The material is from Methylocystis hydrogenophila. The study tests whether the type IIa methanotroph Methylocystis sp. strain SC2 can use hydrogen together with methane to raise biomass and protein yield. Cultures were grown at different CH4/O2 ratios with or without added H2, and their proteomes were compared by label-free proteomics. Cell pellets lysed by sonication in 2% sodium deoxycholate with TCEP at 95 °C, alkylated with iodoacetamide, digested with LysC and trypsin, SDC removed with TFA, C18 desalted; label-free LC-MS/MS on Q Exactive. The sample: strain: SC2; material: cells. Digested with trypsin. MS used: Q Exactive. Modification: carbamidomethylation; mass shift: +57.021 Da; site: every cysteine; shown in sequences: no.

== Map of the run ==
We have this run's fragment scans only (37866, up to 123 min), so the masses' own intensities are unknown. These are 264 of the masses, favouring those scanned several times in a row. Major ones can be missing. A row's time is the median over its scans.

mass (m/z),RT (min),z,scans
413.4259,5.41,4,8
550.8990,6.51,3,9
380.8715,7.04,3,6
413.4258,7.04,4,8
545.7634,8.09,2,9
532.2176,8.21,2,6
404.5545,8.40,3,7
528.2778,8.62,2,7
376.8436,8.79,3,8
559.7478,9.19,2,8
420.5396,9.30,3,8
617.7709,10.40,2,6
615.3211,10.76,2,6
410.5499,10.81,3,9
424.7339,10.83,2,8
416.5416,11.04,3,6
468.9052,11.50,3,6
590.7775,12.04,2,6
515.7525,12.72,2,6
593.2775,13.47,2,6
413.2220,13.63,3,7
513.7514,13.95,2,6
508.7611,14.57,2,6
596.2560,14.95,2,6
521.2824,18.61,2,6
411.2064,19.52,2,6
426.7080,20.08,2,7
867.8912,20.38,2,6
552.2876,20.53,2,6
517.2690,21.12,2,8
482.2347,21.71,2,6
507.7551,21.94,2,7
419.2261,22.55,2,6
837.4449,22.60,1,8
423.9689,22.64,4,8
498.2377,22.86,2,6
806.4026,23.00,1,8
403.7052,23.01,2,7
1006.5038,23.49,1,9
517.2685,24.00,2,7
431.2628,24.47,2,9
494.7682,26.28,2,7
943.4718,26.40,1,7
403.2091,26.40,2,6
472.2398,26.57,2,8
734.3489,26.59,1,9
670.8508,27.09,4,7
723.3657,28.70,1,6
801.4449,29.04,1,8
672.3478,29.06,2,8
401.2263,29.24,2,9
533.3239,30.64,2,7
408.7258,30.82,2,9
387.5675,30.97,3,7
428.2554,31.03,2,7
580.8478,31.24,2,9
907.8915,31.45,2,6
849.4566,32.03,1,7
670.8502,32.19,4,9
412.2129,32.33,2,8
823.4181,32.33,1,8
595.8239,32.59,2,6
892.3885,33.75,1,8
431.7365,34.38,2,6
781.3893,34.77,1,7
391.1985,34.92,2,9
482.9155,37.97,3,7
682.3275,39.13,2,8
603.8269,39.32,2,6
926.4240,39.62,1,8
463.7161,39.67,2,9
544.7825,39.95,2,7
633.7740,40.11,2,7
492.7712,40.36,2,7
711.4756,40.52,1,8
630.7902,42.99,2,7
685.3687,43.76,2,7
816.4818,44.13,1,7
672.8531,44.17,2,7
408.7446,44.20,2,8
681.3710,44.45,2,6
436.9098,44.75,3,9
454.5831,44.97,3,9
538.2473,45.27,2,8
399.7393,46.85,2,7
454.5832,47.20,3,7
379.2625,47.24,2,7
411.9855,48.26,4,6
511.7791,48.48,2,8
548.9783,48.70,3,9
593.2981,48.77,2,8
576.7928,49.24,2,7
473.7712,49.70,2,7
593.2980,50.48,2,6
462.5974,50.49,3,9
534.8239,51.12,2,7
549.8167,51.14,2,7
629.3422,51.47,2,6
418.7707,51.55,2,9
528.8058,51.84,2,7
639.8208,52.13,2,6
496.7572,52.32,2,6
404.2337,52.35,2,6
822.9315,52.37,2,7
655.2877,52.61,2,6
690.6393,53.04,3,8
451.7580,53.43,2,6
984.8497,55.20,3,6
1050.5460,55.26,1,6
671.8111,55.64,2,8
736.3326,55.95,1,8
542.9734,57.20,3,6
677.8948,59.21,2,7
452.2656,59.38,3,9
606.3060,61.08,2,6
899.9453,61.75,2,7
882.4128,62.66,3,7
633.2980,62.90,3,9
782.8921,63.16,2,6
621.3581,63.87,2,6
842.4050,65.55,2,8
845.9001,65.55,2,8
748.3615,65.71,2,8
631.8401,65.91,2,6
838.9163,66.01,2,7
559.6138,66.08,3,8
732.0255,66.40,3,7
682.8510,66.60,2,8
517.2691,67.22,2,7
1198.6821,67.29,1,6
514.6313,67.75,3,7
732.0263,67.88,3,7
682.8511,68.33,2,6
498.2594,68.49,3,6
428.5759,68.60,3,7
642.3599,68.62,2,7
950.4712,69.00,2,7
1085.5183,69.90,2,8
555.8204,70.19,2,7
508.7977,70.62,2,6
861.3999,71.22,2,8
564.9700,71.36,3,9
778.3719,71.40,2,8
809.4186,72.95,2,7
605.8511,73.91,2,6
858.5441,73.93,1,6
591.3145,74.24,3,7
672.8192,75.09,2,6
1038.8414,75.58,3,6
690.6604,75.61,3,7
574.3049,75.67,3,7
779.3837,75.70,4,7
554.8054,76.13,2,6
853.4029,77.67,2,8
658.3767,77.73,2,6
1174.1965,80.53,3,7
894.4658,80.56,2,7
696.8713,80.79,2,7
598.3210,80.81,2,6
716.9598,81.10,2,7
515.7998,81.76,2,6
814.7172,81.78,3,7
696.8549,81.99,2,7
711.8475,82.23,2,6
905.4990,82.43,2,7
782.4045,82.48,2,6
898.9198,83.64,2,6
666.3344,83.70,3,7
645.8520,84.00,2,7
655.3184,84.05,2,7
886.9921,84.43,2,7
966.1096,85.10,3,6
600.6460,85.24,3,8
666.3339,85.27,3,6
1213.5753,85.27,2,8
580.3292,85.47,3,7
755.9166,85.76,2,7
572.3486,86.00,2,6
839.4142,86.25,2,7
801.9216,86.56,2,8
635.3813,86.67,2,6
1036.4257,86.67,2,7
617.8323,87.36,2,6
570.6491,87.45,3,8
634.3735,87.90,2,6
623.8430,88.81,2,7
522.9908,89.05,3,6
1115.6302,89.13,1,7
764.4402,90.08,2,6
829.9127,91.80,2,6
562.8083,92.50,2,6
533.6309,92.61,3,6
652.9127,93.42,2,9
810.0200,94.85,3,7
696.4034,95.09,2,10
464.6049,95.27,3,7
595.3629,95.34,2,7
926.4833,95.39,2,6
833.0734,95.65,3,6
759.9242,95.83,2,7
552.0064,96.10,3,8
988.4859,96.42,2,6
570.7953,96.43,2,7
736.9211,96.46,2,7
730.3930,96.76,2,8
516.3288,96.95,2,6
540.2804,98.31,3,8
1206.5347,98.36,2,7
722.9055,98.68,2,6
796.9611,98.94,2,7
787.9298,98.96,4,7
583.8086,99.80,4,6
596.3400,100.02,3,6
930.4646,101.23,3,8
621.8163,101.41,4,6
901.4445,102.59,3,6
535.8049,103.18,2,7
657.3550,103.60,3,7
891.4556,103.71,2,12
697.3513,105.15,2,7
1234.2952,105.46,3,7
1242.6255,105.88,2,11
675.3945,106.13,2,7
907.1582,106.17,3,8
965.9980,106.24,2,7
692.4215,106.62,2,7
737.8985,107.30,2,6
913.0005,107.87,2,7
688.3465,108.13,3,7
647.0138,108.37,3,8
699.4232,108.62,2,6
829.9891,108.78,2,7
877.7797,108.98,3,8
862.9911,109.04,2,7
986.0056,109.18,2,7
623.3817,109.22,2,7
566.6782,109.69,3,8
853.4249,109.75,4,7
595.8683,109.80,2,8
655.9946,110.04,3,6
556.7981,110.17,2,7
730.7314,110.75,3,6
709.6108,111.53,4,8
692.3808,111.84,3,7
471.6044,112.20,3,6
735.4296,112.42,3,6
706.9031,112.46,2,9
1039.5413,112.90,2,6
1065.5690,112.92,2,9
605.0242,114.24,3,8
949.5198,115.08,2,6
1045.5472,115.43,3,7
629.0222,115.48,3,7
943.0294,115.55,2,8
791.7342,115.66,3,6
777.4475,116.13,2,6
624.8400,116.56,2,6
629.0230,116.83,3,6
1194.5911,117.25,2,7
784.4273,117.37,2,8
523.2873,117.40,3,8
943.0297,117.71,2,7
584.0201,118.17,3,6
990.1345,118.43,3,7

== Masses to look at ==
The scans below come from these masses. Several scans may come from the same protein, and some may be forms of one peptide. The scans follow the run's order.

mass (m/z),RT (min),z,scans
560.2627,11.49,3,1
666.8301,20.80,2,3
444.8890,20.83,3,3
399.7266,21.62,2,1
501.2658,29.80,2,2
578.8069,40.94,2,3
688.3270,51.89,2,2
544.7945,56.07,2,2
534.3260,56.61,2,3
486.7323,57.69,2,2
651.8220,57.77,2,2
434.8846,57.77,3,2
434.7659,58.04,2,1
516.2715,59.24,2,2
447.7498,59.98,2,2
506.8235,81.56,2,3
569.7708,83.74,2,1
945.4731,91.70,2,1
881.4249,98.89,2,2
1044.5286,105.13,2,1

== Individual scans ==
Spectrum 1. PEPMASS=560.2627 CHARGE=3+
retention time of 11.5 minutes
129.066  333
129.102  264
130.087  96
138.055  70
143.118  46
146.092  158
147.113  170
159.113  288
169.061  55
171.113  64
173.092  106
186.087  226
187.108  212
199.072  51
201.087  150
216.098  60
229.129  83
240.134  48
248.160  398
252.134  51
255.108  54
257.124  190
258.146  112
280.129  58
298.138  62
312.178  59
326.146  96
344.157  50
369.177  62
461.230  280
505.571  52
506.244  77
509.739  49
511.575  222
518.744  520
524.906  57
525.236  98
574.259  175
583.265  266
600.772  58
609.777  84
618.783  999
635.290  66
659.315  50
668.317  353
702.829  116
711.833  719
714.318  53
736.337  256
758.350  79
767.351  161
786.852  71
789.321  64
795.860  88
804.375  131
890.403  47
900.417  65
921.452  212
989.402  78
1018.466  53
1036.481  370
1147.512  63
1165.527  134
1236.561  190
Candidates: {"AGQSVAEDGKTEEETK": 0.99}
Source protein: Trigger factor (tig, A0ABX6EFC3, Methylocystis rosea)
What each peak is: y1 at 147.113, y2 at 248.160, y4 at 506.244, y5 at 635.290, y6 at 736.337, y8 at 921.452, y8^2+ at 461.230, y9 at 1036.481, y9^2+ at 518.744, y10 at 1165.527, y10^2+ at 583.265, y11 at 1236.561, y11^2+ at 618.783, y12^2+ at 668.317, y13^2+ at 711.833, y15^2+ at 804.375, b2 at 129.066, b3 at 257.124, b4 at 344.157, y1-18 at 129.102, y1-17 at 130.087, y9-18 at 1018.466, y9-18^2+ at 509.739, y10-18 at 1147.512, y10-18^2+ at 574.259, y11-18^2+ at 609.777, y12-18^2+ at 659.315, y13-18^2+ at 702.829, y14-17^2+ at 767.351, y15-17^2+ at 795.860, b4-18 at 326.146, a3 at 229.129, int(VA-28) at 143.118, int(SV-28) at 159.113, int(VA) at 171.113, int(AE-28) at 173.092, int(GQ) at 186.087, int(SV) at 187.108, int(AE) at 201.087, int(QS) at 216.098, int(SVA-18) at 240.134, int(SVA) at 258.146

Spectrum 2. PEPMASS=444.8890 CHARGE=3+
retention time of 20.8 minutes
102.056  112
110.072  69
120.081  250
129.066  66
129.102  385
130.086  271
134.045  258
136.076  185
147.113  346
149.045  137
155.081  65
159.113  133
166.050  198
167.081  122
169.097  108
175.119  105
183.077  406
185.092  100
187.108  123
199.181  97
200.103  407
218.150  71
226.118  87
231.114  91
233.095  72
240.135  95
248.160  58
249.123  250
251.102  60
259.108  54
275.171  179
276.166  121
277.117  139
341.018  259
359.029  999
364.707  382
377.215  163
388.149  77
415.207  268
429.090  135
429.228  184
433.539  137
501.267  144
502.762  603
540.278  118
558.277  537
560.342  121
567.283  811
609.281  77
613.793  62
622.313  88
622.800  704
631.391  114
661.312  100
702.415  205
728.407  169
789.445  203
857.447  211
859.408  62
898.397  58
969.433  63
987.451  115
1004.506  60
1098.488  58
Candidates: {"AQEFEARPEGAK": 0.99}
Source protein: a variant or close relative of Trigger factor (tig, A0ABX6EFC3, Methylocystis rosea)
What each peak is: y1 at 147.113, y2 at 218.150, y3 at 275.171, y5 at 501.267, y7 at 728.407, y7^2+ at 364.707, y8 at 857.447, y8^2+ at 429.228, y9^2+ at 502.762, y10^2+ at 567.283, b2 at 200.103, y1-18 at 129.102, y1-17 at 130.086, y10-18^2+ at 558.277, y11-18^2+ at 622.313, y11-17^2+ at 622.800, b2-17 at 183.077, b10-17 at 1098.488, int(GA) at 129.066, int(EF-28) at 249.123, int(EF-18) at 259.108, int(EF) at 277.117, E immonium at 102.056, F immonium at 120.081

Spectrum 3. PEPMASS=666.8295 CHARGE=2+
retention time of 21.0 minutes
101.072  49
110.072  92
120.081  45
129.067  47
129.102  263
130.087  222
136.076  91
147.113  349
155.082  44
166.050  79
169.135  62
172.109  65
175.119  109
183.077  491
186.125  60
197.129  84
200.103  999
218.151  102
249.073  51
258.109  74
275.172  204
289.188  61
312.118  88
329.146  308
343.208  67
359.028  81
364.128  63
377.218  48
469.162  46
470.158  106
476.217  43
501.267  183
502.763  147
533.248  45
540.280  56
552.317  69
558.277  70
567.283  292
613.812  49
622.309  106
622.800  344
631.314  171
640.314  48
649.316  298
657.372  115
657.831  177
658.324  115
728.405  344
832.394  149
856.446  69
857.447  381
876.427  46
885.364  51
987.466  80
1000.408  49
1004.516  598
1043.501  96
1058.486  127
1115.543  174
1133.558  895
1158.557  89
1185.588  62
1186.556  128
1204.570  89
The same neutral mass as scan 2, in a different charge state and at about the same time. Shared peaks include scan 2's y1, y2, y3, y5, y7, y8, y9^2+ and y10^2+.
Candidates: {"AQEFEARPEGAK": 0.99}
Source protein: a variant or close relative of Trigger factor (tig, A0ABX6EFC3, Methylocystis rosea)
What each peak is: y1 at 147.113, y2 at 218.151, y3 at 275.172, y5 at 501.267, y6 at 657.372, y7 at 728.405, y8 at 857.447, y9 at 1004.516, y9^2+ at 502.763, y10 at 1133.558, y10^2+ at 567.283, y11^2+ at 631.314, b2 at 200.103, b3 at 329.146, b4 at 476.217, b7 at 832.394, b9 at 1058.486, b11 at 1186.556, y1-18 at 129.102, y1-17 at 130.087, y10-18 at 1115.543, y10-18^2+ at 558.277, y11-18^2+ at 622.309, y11-17^2+ at 622.800, b2-17 at 183.077, b3-17 at 312.118, a2 at 172.109, a11 at 1158.557, precursor-18^2+ at 657.831, precursor-17^2+ at 658.324, int(GA) at 129.067, int(QE) at 258.109, Q immonium at 101.072, F immonium at 120.081

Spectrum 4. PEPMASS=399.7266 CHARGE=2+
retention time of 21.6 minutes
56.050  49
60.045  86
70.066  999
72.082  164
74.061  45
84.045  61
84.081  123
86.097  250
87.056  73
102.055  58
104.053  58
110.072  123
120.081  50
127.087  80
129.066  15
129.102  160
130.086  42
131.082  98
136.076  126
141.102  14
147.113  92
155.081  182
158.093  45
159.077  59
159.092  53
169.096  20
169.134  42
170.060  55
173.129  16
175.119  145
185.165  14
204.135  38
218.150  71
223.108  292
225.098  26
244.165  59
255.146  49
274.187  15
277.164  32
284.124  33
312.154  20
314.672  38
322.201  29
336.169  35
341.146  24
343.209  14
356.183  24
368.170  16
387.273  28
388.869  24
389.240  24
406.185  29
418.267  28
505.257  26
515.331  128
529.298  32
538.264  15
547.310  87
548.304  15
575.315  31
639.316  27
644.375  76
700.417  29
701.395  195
Candidates: {"PGEGAIVR": 0.99}
Source protein: FAD-dependent oxidoreductase (F7D13_12695, A0ABX6ELN0, Methylocystis rosea)
What each peak is: y1 at 175.119, y2 at 274.187, y3 at 387.273, y5 at 515.331, y6 at 644.375, y7 at 701.395, b2 at 155.081, b3 at 284.124, b4 at 341.146, y1-17 at 158.093, a2 at 127.087, int(GA) at 129.066, P immonium at 70.066, V immonium at 72.082, E-18 immonium at 84.045, L/I immonium at 86.097, E immonium at 102.055

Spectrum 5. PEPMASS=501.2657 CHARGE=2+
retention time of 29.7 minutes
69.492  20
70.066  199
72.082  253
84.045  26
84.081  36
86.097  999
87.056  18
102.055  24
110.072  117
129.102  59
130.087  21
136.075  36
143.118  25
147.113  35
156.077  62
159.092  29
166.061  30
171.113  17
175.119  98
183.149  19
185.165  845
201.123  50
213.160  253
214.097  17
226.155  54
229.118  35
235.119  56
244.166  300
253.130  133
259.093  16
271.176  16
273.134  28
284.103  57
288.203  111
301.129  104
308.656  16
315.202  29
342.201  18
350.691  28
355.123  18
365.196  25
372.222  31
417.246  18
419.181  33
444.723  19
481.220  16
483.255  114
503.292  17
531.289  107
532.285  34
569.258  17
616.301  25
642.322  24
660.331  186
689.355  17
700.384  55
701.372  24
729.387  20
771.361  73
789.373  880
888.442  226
Candidates: {"IVEENELR": 0.99}
Source protein: Trigger factor (tig, A0ABX6EFC3, Methylocystis rosea)
What each peak is: y1 at 175.119, y2 at 288.203, y3 at 417.246, y4 at 531.289, y5 at 660.331, y6 at 789.373, y7 at 888.442, y7^2+ at 444.723, b2 at 213.160, b3 at 342.201, y2-17 at 271.176, y5-18 at 642.322, y6-18 at 771.361, a2 at 185.165, int(VE-28) at 201.123, int(VE) at 229.118, int(EE) at 259.093, V immonium at 72.082, E-18 immonium at 84.045, L/I immonium at 86.097, N immonium at 87.056, E immonium at 102.055

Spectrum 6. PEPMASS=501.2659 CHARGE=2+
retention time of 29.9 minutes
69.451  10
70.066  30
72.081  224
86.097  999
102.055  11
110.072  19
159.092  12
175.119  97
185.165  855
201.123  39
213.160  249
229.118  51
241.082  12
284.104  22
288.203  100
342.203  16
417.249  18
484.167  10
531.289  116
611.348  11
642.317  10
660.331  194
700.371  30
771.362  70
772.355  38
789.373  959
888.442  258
Same precursor as scan 5 and at about the same time. Recurring here: that scan's b3, y1, y2, y3, y4, y5, y6 and y7.
Candidates: {"IVEENELR": 0.99}
Source protein: Trigger factor (tig, A0ABX6EFC3, Methylocystis rosea)
What each peak is: y1 at 175.119, y2 at 288.203, y3 at 417.249, y4 at 531.289, y5 at 660.331, y6 at 789.373, y7 at 888.442, b2 at 213.160, b3 at 342.203, y5-18 at 642.317, y6-18 at 771.362, y6-17 at 772.355, a2 at 185.165, int(VE-28) at 201.123, int(VE) at 229.118, V immonium at 72.081, L/I immonium at 86.097, E immonium at 102.055

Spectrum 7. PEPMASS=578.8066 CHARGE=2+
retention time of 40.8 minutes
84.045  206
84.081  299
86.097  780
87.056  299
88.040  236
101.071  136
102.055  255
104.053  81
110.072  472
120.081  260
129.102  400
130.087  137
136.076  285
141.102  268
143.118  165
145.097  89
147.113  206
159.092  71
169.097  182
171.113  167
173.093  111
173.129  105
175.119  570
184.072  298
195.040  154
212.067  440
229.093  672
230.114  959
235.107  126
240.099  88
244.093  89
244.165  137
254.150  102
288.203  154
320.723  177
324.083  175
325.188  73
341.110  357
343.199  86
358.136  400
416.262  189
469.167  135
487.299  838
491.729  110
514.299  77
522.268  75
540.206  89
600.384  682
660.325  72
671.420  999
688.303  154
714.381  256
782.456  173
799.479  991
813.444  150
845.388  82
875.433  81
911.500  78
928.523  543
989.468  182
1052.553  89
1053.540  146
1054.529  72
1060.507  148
Candidates: {"NNEQALAQLR": 0.99}
Source protein: Trigger factor (tig, A0ABX6EFC3, Methylocystis rosea)
What each peak is: y1 at 175.119, y2 at 288.203, y3 at 416.262, y4 at 487.299, y5 at 600.384, y6 at 671.420, y7 at 799.479, y8 at 928.523, b2 at 229.093, b3 at 358.136, y7-17 at 782.456, y8-17 at 911.500, b2-17 at 212.067, b3-17 at 341.110, b4-17 at 469.167, b5-17 at 540.206, a1 at 87.056, int(NE) at 244.093, E-18 immonium at 84.045, L/I immonium at 86.097, Q immonium at 101.071, E immonium at 102.055

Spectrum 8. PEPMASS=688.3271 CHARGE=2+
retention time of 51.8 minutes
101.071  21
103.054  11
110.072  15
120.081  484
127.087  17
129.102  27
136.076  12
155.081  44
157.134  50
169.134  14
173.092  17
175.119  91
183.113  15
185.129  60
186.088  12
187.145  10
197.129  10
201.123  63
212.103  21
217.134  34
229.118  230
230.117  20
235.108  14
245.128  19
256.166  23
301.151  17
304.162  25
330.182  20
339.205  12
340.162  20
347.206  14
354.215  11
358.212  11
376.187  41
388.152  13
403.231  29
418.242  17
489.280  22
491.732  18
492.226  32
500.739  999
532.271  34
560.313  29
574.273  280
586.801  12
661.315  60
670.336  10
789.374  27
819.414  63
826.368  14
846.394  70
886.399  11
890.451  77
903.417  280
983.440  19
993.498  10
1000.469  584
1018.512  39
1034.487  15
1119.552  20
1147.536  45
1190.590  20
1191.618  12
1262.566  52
Candidates: {"IDFPGGQEEVER": 0.99}
Source protein: Trigger factor (tig, A0ABX6EFC3, Methylocystis rosea)
What each peak is: y1 at 175.119, y2 at 304.162, y3 at 403.231, y4 at 532.271, y5 at 661.315, y6 at 789.374, y7 at 846.394, y8 at 903.417, y9 at 1000.469, y9^2+ at 500.739, y10 at 1147.536, y10^2+ at 574.273, y11 at 1262.566, b2 at 229.118, b3 at 376.187, y9-17 at 983.440, y9-18^2+ at 491.732, y9-17^2+ at 492.226, b8-18 at 826.368, a2 at 201.123, int(PG-28) at 127.087, int(PG) at 155.081, int(GQ) at 186.088, int(PGG) at 212.103, int(FP-28) at 217.134, int(FP) at 245.128, int(PGGQ) at 340.162, Q immonium at 101.071, F immonium at 120.081

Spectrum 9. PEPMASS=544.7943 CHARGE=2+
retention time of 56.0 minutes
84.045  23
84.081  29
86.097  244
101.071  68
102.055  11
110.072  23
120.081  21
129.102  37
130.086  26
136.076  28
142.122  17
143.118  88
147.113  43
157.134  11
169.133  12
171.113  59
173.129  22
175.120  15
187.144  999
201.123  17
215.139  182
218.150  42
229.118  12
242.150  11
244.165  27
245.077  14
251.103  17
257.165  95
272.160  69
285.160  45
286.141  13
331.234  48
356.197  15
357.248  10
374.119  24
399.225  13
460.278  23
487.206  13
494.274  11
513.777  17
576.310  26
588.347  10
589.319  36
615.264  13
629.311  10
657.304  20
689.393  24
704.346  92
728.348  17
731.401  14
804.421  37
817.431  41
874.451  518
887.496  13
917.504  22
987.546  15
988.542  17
Candidates: {"TLGLDEELAK": 0.99}
Source protein: a variant or close relative of Trigger factor (tig, A0ABX6EFC3, Methylocystis rosea)
What each peak is: y1 at 147.113, y2 at 218.150, y3 at 331.234, y4 at 460.278, y5 at 589.319, y6 at 704.346, y7 at 817.431, y8 at 874.451, y9^2+ at 494.274, b2 at 215.139, b3 at 272.160, b6 at 629.311, y1-18 at 129.102, y1-17 at 130.086, y2-17 at 201.123, a2 at 187.144, a3 at 244.165, int(LG-28) at 143.118, int(LG) at 171.113, int(LD) at 229.118, int(DE) at 245.077, int(GLD) at 286.141, int(DEE) at 374.119, int(LGLD) at 399.225, int(LDEE) at 487.206, E-18 immonium at 84.045, K-17 immonium at 84.081, L/I immonium at 86.097, E immonium at 102.055

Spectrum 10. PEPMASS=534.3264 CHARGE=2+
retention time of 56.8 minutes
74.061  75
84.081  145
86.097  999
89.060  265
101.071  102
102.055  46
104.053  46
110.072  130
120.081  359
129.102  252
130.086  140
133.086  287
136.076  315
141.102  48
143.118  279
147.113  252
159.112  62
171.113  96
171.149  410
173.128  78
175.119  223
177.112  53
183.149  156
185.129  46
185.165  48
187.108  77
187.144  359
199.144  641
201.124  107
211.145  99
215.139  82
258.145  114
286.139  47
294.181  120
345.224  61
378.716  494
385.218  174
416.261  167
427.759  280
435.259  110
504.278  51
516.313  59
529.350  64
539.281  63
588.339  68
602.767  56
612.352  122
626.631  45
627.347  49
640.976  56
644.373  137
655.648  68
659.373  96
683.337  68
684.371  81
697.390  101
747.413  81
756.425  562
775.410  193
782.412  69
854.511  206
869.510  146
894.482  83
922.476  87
Candidates: {"VVLPAGELAAK": 0.99}
Source protein: Trigger factor (tig, A0ABX6EFC3, Methylocystis rosea)
What each peak is: y1 at 147.113, y6 at 588.339, y7 at 659.373, y8 at 756.425, y8^2+ at 378.716, y9 at 869.510, y9^2+ at 435.259, b2 at 199.144, y1-18 at 129.102, y1-17 at 130.086, y2-17 at 201.124, a2 at 171.149, int(PAGELA) at 539.281, K-17 immonium at 84.081, L/I immonium at 86.097, E immonium at 102.055

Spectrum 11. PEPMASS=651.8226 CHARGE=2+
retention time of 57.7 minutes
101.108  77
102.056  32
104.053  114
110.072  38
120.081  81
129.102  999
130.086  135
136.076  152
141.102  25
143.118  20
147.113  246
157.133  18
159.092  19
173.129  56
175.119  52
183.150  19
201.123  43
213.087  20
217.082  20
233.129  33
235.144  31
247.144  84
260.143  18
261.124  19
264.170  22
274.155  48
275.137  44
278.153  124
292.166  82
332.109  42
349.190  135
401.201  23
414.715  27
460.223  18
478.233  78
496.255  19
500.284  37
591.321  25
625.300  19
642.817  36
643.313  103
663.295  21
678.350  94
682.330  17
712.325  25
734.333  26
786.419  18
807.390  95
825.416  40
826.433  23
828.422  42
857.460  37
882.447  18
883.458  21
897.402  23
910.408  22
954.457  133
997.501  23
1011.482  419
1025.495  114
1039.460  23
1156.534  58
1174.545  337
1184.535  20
Candidates: {"KYGFESLEAMK": 0.99}
Source protein: Trigger factor (tig, A0ABX6EFC3, Methylocystis rosea)
What each peak is: y1 at 147.113, y2 at 278.153, y4 at 478.233, y5 at 591.321, y6 at 678.350, y7 at 807.390, y9 at 1011.482, y10 at 1174.545, b2 at 292.166, b3 at 349.190, b4 at 496.255, b5 at 625.300, b6 at 712.325, b7 at 825.416, b8 at 954.457, b9 at 1025.495, b10 at 1156.534, y1-18 at 129.102, y1-17 at 130.086, y2-18 at 260.143, y2-17 at 261.124, y4-18 at 460.223, b2-18 at 274.155, b2-17 at 275.137, a1 at 101.108, a2 at 264.170, a9 at 997.501, precursor-18^2+ at 642.817, precursor-17^2+ at 643.313, int(SL-28) at 173.129, int(SL) at 201.123, int(ES) at 217.082, int(SLEA) at 401.201, E immonium at 102.056, M immonium at 104.053, F immonium at 120.081, Y immonium at 136.076

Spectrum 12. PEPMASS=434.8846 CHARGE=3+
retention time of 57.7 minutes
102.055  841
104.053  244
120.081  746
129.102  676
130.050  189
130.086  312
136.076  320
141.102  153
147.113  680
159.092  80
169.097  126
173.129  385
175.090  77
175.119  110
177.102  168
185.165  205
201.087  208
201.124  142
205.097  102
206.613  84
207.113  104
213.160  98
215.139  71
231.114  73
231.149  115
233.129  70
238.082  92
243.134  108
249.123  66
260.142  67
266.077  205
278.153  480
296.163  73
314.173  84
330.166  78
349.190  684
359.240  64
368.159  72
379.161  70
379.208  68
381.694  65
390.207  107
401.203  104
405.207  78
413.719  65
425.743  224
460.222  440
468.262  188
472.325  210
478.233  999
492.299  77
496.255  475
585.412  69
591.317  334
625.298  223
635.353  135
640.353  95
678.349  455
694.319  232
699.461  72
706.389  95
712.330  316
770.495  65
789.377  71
The same neutral mass as scan 11, at another charge and at about the same time. The peaks in common include scan 11's b4, b5, b6, y1, y2, y4, y5 and y6.
Candidates: {"KYGFESLEAMK": 0.99}
Source protein: Trigger factor (tig, A0ABX6EFC3, Methylocystis rosea)
What each peak is: y1 at 147.113, y2 at 278.153, y4 at 478.233, y5 at 591.317, y5^2+ at 296.163, y6 at 678.349, b3 at 349.190, b4 at 496.255, b5 at 625.298, b6 at 712.330, y1-18 at 129.102, y1-17 at 130.086, y2-18 at 260.142, y4-18 at 460.222, y7-18 at 789.377, b6-18 at 694.319, a4 at 468.262, int(SL-28) at 173.129, int(GF-28) at 177.102, int(EA) at 201.087, int(SL) at 201.124, int(GF) at 205.097, int(LE-28) at 215.139, int(LE) at 243.134, int(LEA) at 314.173, int(ESL) at 330.166, int(YGF) at 368.159, int(SLEA) at 401.203, E immonium at 102.055, M immonium at 104.053, F immonium at 120.081, Y immonium at 136.076

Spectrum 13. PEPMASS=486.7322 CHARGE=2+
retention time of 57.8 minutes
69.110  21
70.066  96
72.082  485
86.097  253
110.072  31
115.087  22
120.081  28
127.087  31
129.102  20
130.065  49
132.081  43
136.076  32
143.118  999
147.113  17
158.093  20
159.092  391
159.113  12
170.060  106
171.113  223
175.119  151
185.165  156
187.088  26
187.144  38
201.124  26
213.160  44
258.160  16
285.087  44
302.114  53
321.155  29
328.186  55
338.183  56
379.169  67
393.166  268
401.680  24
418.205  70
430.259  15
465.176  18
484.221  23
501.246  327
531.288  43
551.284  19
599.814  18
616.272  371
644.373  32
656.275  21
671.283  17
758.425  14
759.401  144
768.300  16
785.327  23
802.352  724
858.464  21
Candidates: {"AVWDYYR": 0.99}
Source protein: Trigger factor (tig, A0ABX6EFC3, Methylocystis rosea)
What each peak is: y1 at 175.119, y2 at 338.183, y3 at 501.246, y4 at 616.272, y5 at 802.352, y5^2+ at 401.680, b2 at 171.113, y1-17 at 158.093, y2-17 at 321.155, y3-17 at 484.221, y5-17 at 785.327, y5-17^2+ at 393.166, a2 at 143.118, int(WD) at 302.114, int(WDY) at 465.176, V immonium at 72.082, Y immonium at 136.076, W immonium at 159.092

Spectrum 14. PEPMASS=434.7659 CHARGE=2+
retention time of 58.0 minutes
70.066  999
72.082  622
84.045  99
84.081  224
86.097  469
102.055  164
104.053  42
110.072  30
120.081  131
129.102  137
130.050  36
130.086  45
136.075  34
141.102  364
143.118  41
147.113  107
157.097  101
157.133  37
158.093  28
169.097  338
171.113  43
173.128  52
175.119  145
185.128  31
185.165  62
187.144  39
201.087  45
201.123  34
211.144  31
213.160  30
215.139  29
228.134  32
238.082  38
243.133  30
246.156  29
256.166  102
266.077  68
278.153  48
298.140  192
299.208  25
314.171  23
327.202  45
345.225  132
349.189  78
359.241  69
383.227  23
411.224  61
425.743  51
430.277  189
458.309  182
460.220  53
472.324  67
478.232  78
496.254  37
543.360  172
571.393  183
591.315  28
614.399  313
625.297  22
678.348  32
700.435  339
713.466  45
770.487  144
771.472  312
Candidates: {"PAEILGLR": 0.99}
Source protein: Amidohydrolase family protein (F7D13_00175, A0ABX6EC44, Methylocystis rosea)
What each peak is: y1 at 175.119, y3 at 345.225, y4 at 458.309, y5 at 571.393, y6 at 700.435, y7 at 771.472, b2 at 169.097, b3 at 298.140, b4 at 411.224, y1-17 at 158.093, a2 at 141.102, a4 at 383.227, int(LG-28) at 143.118, int(LG) at 171.113, int(AE) at 201.087, int(EI-28) at 215.139, int(EI) at 243.133, int(AEI) at 314.171, P immonium at 70.066, E-18 immonium at 84.045, L/I immonium at 86.097, E immonium at 102.055

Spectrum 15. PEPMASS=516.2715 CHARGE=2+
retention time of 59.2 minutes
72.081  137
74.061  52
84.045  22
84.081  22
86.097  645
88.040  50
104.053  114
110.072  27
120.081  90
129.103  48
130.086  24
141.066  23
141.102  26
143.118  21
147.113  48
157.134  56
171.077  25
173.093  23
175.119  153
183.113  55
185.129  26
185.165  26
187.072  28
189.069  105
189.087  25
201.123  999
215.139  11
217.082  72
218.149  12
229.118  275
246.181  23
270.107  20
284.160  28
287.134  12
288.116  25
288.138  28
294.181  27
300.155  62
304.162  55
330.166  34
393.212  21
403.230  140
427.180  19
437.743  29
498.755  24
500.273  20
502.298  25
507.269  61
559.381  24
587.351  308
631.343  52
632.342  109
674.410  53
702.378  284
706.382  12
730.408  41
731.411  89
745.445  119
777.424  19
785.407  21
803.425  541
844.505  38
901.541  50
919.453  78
Candidates: {"DLTDALVER": 0.80}
Source protein: Trigger factor (tig, A0ABX6EFC3, Methylocystis rosea), if the peptide is right
What each peak is: y1 at 175.119, y2 at 304.162, y3 at 403.230, y5 at 587.351, y5^2+ at 294.181, y6 at 702.378, y7 at 803.425, b2 at 229.118, b3 at 330.166, y2-17 at 287.134, y7-18 at 785.407, y7-18^2+ at 393.212, b4-18 at 427.180, a1 at 88.040, a2 at 201.123, precursor-18^2+ at 507.269, int(AL-28) at 157.134, int(AL) at 185.129, int(DA) at 187.072, int(TD-28) at 189.087, int(LT) at 215.139, int(TD) at 217.082, int(DAL) at 300.155, V immonium at 72.081, T immonium at 74.061, E-18 immonium at 84.045, L/I immonium at 86.097

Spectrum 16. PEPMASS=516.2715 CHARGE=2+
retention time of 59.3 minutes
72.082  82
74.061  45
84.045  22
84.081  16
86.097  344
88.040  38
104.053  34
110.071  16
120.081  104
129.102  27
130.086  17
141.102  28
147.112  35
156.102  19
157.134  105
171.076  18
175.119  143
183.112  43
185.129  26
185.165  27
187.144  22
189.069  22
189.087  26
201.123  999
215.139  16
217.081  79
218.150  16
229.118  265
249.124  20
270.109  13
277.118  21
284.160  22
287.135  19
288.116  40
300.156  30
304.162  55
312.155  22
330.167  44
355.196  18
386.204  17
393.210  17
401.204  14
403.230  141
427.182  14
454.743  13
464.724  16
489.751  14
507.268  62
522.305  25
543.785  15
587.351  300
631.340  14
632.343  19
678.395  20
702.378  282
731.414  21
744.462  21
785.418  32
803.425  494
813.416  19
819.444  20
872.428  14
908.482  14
Candidates: {"DLTDALVER": 0.95}
Source protein: Trigger factor (tig, A0ABX6EFC3, Methylocystis rosea)
What each peak is: y1 at 175.119, y2 at 304.162, y3 at 403.230, y5 at 587.351, y6 at 702.378, y7 at 803.425, b2 at 229.118, b3 at 330.167, y2-17 at 287.135, y3-17 at 386.204, y7-18 at 785.418, y7-18^2+ at 393.210, b3-18 at 312.155, b4-18 at 427.182, a1 at 88.040, a2 at 201.123, precursor-18^2+ at 507.268, int(AL-28) at 157.134, int(AL) at 185.129, int(LT-28) at 187.144, int(TD-28) at 189.087, int(LT) at 215.139, int(TD) at 217.081, int(DAL) at 300.156, int(LTDA) at 401.204, V immonium at 72.082, T immonium at 74.061, E-18 immonium at 84.045, L/I immonium at 86.097

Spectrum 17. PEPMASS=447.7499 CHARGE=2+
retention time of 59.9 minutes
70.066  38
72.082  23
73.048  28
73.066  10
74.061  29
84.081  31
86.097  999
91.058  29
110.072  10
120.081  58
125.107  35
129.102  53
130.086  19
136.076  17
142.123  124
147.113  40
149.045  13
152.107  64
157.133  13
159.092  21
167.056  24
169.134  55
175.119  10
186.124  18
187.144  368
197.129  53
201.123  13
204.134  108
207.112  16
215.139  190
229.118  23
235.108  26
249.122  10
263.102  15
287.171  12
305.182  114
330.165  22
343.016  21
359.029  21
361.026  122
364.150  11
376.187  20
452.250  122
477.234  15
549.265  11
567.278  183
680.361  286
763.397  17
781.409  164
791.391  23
Candidates: {"LTIDFTGK": 0.99}
Source protein: Trigger factor (tig, A0ABX6EFC3, Methylocystis rosea)
What each peak is: y1 at 147.113, y2 at 204.134, y3 at 305.182, y4 at 452.250, y5 at 567.278, y6 at 680.361, y7 at 781.409, b2 at 215.139, y1-18 at 129.102, y1-17 at 130.086, y2-18 at 186.124, y3-18 at 287.171, y5-18 at 549.265, y7-18 at 763.397, b2-18 at 197.129, a2 at 187.144, int(ID-28) at 201.123, int(ID) at 229.118, int(DF-28) at 235.108, int(FT) at 249.122, int(DF) at 263.102, int(TID) at 330.165, int(DFT) at 364.150, int(IDF) at 376.187, int(TIDF) at 477.234, T immonium at 74.061, K-17 immonium at 84.081, L/I immonium at 86.097, F immonium at 120.081

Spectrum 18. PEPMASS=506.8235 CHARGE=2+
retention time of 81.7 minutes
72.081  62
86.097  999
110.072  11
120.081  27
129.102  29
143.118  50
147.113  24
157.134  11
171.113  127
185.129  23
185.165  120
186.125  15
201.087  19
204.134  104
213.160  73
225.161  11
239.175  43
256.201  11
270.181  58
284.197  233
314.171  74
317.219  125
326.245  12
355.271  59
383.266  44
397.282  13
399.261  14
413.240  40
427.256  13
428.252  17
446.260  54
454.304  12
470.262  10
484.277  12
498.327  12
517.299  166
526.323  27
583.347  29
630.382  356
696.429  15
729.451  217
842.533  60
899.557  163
Candidates: {"LGLVLAEIGK": 0.99}
Source protein: Trigger factor (tig, A0ABX6EFC3, Methylocystis rosea)
What each peak is: y1 at 147.113, y2 at 204.134, y3 at 317.219, y4 at 446.260, y5 at 517.299, y6 at 630.382, y7 at 729.451, y8 at 842.533, y9 at 899.557, b2 at 171.113, b3 at 284.197, b4 at 383.266, b7 at 696.429, y1-18 at 129.102, y2-18 at 186.125, y4-18 at 428.252, a2 at 143.118, a3 at 256.201, a4 at 355.271, int(LA-28) at 157.134, int(LA) at 185.129, int(LV-28) at 185.165, int(AE) at 201.087, int(LV) at 213.160, int(GLV) at 270.181, int(LAE) at 314.171, int(LVL) at 326.245, int(LVLA) at 397.282, int(VLAE) at 413.240, int(LAEI) at 427.256, V immonium at 72.081, L/I immonium at 86.097

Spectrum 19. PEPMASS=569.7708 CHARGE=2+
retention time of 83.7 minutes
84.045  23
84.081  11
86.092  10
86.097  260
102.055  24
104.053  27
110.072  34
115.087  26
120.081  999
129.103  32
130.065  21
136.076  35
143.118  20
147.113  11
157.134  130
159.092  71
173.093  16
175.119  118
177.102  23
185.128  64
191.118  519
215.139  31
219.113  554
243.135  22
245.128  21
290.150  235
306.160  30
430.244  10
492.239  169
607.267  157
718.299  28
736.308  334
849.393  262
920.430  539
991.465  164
Candidates: {"FAALEDWMR": 0.99}
Source protein: FAD-dependent oxidoreductase (F7D13_12695, A0ABX6ELN0, Methylocystis rosea)
What each peak is: y1 at 175.119, y2 at 306.160, y3 at 492.239, y4 at 607.267, y5 at 736.308, y6 at 849.393, y7 at 920.430, y8 at 991.465, b2 at 219.113, b3 at 290.150, y5-18 at 718.299, a2 at 191.118, int(AL-28) at 157.134, int(AL) at 185.128, int(LE-28) at 215.139, int(LE) at 243.135, E-18 immonium at 84.045, L/I immonium at 86.097, E immonium at 102.055, M immonium at 104.053, F immonium at 120.081, W immonium at 159.092

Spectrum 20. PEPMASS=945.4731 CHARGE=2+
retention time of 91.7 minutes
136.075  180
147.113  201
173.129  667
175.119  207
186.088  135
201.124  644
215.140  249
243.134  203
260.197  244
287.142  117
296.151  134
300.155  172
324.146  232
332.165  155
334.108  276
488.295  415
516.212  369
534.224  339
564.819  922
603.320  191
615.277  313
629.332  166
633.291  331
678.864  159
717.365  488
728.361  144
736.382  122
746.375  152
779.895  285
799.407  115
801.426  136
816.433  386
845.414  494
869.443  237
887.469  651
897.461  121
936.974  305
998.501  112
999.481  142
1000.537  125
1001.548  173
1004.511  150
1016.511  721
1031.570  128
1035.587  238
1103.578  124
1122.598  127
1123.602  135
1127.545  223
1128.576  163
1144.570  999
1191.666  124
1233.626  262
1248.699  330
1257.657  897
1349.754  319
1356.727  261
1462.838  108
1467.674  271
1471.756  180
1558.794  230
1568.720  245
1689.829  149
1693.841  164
Candidates: {"SIMSDVLQEAVNDANRK": 0.99}
Source protein: Trigger factor (tig, A0ABX6EFC3, Methylocystis rosea)
What each peak is: y1 at 147.113, y4 at 488.295, y5 at 603.320, y6 at 717.365, y7 at 816.433, y8 at 887.469, y9 at 1016.511, y10 at 1144.570, y11 at 1257.657, y11^2+ at 629.332, y12 at 1356.727, y12^2+ at 678.864, y13 at 1471.756, y13^2+ at 736.382, y14 at 1558.794, y14^2+ at 779.895, y15 at 1689.829, y15^2+ at 845.414, b2 at 201.124, b3 at 332.165, b5 at 534.224, b6 at 633.291, b7 at 746.375, y7-17 at 799.407, y9-18 at 998.501, y9-17 at 999.481, y10-17 at 1127.545, b5-18 at 516.212, b6-18 at 615.277, b7-18 at 728.361, a2 at 173.129, int(AN) at 186.088, int(EAV) at 300.155, int(MSD) at 334.108

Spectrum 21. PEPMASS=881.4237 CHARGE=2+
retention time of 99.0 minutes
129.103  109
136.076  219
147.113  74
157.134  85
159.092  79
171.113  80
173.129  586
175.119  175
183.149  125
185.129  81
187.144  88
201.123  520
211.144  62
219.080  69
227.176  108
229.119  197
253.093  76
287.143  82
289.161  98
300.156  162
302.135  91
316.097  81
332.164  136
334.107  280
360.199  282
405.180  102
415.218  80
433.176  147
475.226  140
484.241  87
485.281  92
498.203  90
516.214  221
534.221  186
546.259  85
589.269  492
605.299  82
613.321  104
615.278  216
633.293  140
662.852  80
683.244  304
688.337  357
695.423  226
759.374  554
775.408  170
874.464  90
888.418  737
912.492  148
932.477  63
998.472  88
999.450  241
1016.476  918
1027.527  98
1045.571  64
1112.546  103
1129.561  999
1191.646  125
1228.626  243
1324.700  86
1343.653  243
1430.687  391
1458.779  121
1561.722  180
Against scan 20, the neutral mass is about 128.10 Da lighter. Recurring here: that scan's b2, b3, b5 and b6. Shifted by that mass: that scan's y4 to 360.199 (y3 here), y5 to 475.226 (y4 here), y6 to 589.269 (y5 here), y7 to 688.337 (y6 here), y8 to 759.374 (y7 here).
Candidates: {"SIMSDVLQEAVNDANR": 0.99}
Source protein: Trigger factor (tig, A0ABX6EFC3, Methylocystis rosea)
What each peak is: y1 at 175.119, y2 at 289.161, y3 at 360.199, y4 at 475.226, y5 at 589.269, y6 at 688.337, y7 at 759.374, y8 at 888.418, y9 at 1016.476, y10 at 1129.561, y11 at 1228.626, y12 at 1343.653, y13 at 1430.687, y14 at 1561.722, b2 at 201.123, b3 at 332.164, b5 at 534.221, b6 at 633.293, y9-18 at 998.472, y9-17 at 999.450, b5-18 at 516.214, b6-18 at 615.278, a2 at 173.129, a6 at 605.299, int(AV) at 171.113, int(MS) at 219.080, int(EAV) at 300.156, int(SDV) at 302.135, int(MSD-18) at 316.097, int(MSD) at 334.107, int(SDVL) at 415.218, int(MSDV) at 433.176

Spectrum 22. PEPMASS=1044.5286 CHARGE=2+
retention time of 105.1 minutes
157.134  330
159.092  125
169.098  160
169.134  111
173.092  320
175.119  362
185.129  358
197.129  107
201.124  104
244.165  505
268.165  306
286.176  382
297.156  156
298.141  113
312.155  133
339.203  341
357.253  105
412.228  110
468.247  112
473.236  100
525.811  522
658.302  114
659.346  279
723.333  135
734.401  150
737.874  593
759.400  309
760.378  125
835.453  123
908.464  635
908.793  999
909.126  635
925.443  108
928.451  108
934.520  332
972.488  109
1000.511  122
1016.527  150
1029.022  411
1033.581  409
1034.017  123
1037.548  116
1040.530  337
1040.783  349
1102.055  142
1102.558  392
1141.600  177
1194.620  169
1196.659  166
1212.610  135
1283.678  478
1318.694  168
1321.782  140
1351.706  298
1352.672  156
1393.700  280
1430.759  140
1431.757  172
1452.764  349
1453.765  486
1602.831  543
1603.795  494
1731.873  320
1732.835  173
Candidates: {"ALTAEGDFSYVVTFETLPK": 0.99}
Source protein: Trigger factor (tig, A0ABX6EFC3, Methylocystis rosea)
What each peak is: y2 at 244.165, y3 at 357.253, y6 at 734.401, y7 at 835.453, y8 at 934.520, y9 at 1033.581, y10 at 1196.659, y11 at 1283.678, y12 at 1430.759, y14 at 1602.831, y15 at 1731.873, b2 at 185.129, b3 at 286.176, b7 at 658.302, y18-17^2+ at 1000.511, b3-18 at 268.165, b4-18 at 339.203, b5-18 at 468.247, a2 at 157.134, y12 iso1 at 1431.757

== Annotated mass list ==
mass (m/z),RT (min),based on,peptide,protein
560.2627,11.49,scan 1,AGQSVAEDGKTEEETK,tig
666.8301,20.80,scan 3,AQEFEARPEGAK,a variant or close relative of tig
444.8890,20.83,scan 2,AQEFEARPEGAK,a variant or close relative of tig
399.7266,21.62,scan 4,PGEGAIVR,FAD-dependent oxidoreductase (A0ABX6ELN0)
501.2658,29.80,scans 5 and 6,IVEENELR,tig
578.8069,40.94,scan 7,NNEQALAQLR,tig
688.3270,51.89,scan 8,IDFPGGQEEVER,tig
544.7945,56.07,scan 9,TLGLDEELAK,a variant or close relative of tig
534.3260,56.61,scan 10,VVLPAGELAAK,tig
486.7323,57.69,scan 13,AVWDYYR,tig
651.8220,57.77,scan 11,KYGFESLEAMK,tig
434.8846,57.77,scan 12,KYGFESLEAMK,tig
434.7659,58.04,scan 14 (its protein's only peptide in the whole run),PAEILGLR,Amidohydrolase family protein (A0ABX6EC44) (rests on one peptide)
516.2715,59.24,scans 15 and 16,DLTDALVER,tig
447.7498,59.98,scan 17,LTIDFTGK,tig
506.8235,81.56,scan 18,LGLVLAEIGK,tig
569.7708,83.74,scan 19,FAALEDWMR,FAD-dependent oxidoreductase (A0ABX6ELN0)
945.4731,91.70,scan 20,SIMSDVLQEAVNDANRK,tig
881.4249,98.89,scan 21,SIMSDVLQEAVNDANR,tig
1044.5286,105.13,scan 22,ALTAEGDFSYVVTFETLPK,tig

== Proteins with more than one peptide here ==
- Scans 1, 2, 3, 5, 6, 7, 8, 9, 10, 11, 12, 13, 16, 17, 18, 20, 21 and 22: 15 peptides of Trigger factor (tig, A0ABX6EFC3, Methylocystis rosea) or of its close relatives. Scan 15 may belong here too.
- Scans 4 and 19: 2 peptides of FAD-dependent oxidoreductase (F7D13_12695, A0ABX6ELN0, Methylocystis rosea). These scans cover residues 311-319 and 432-439 of its 507 residues.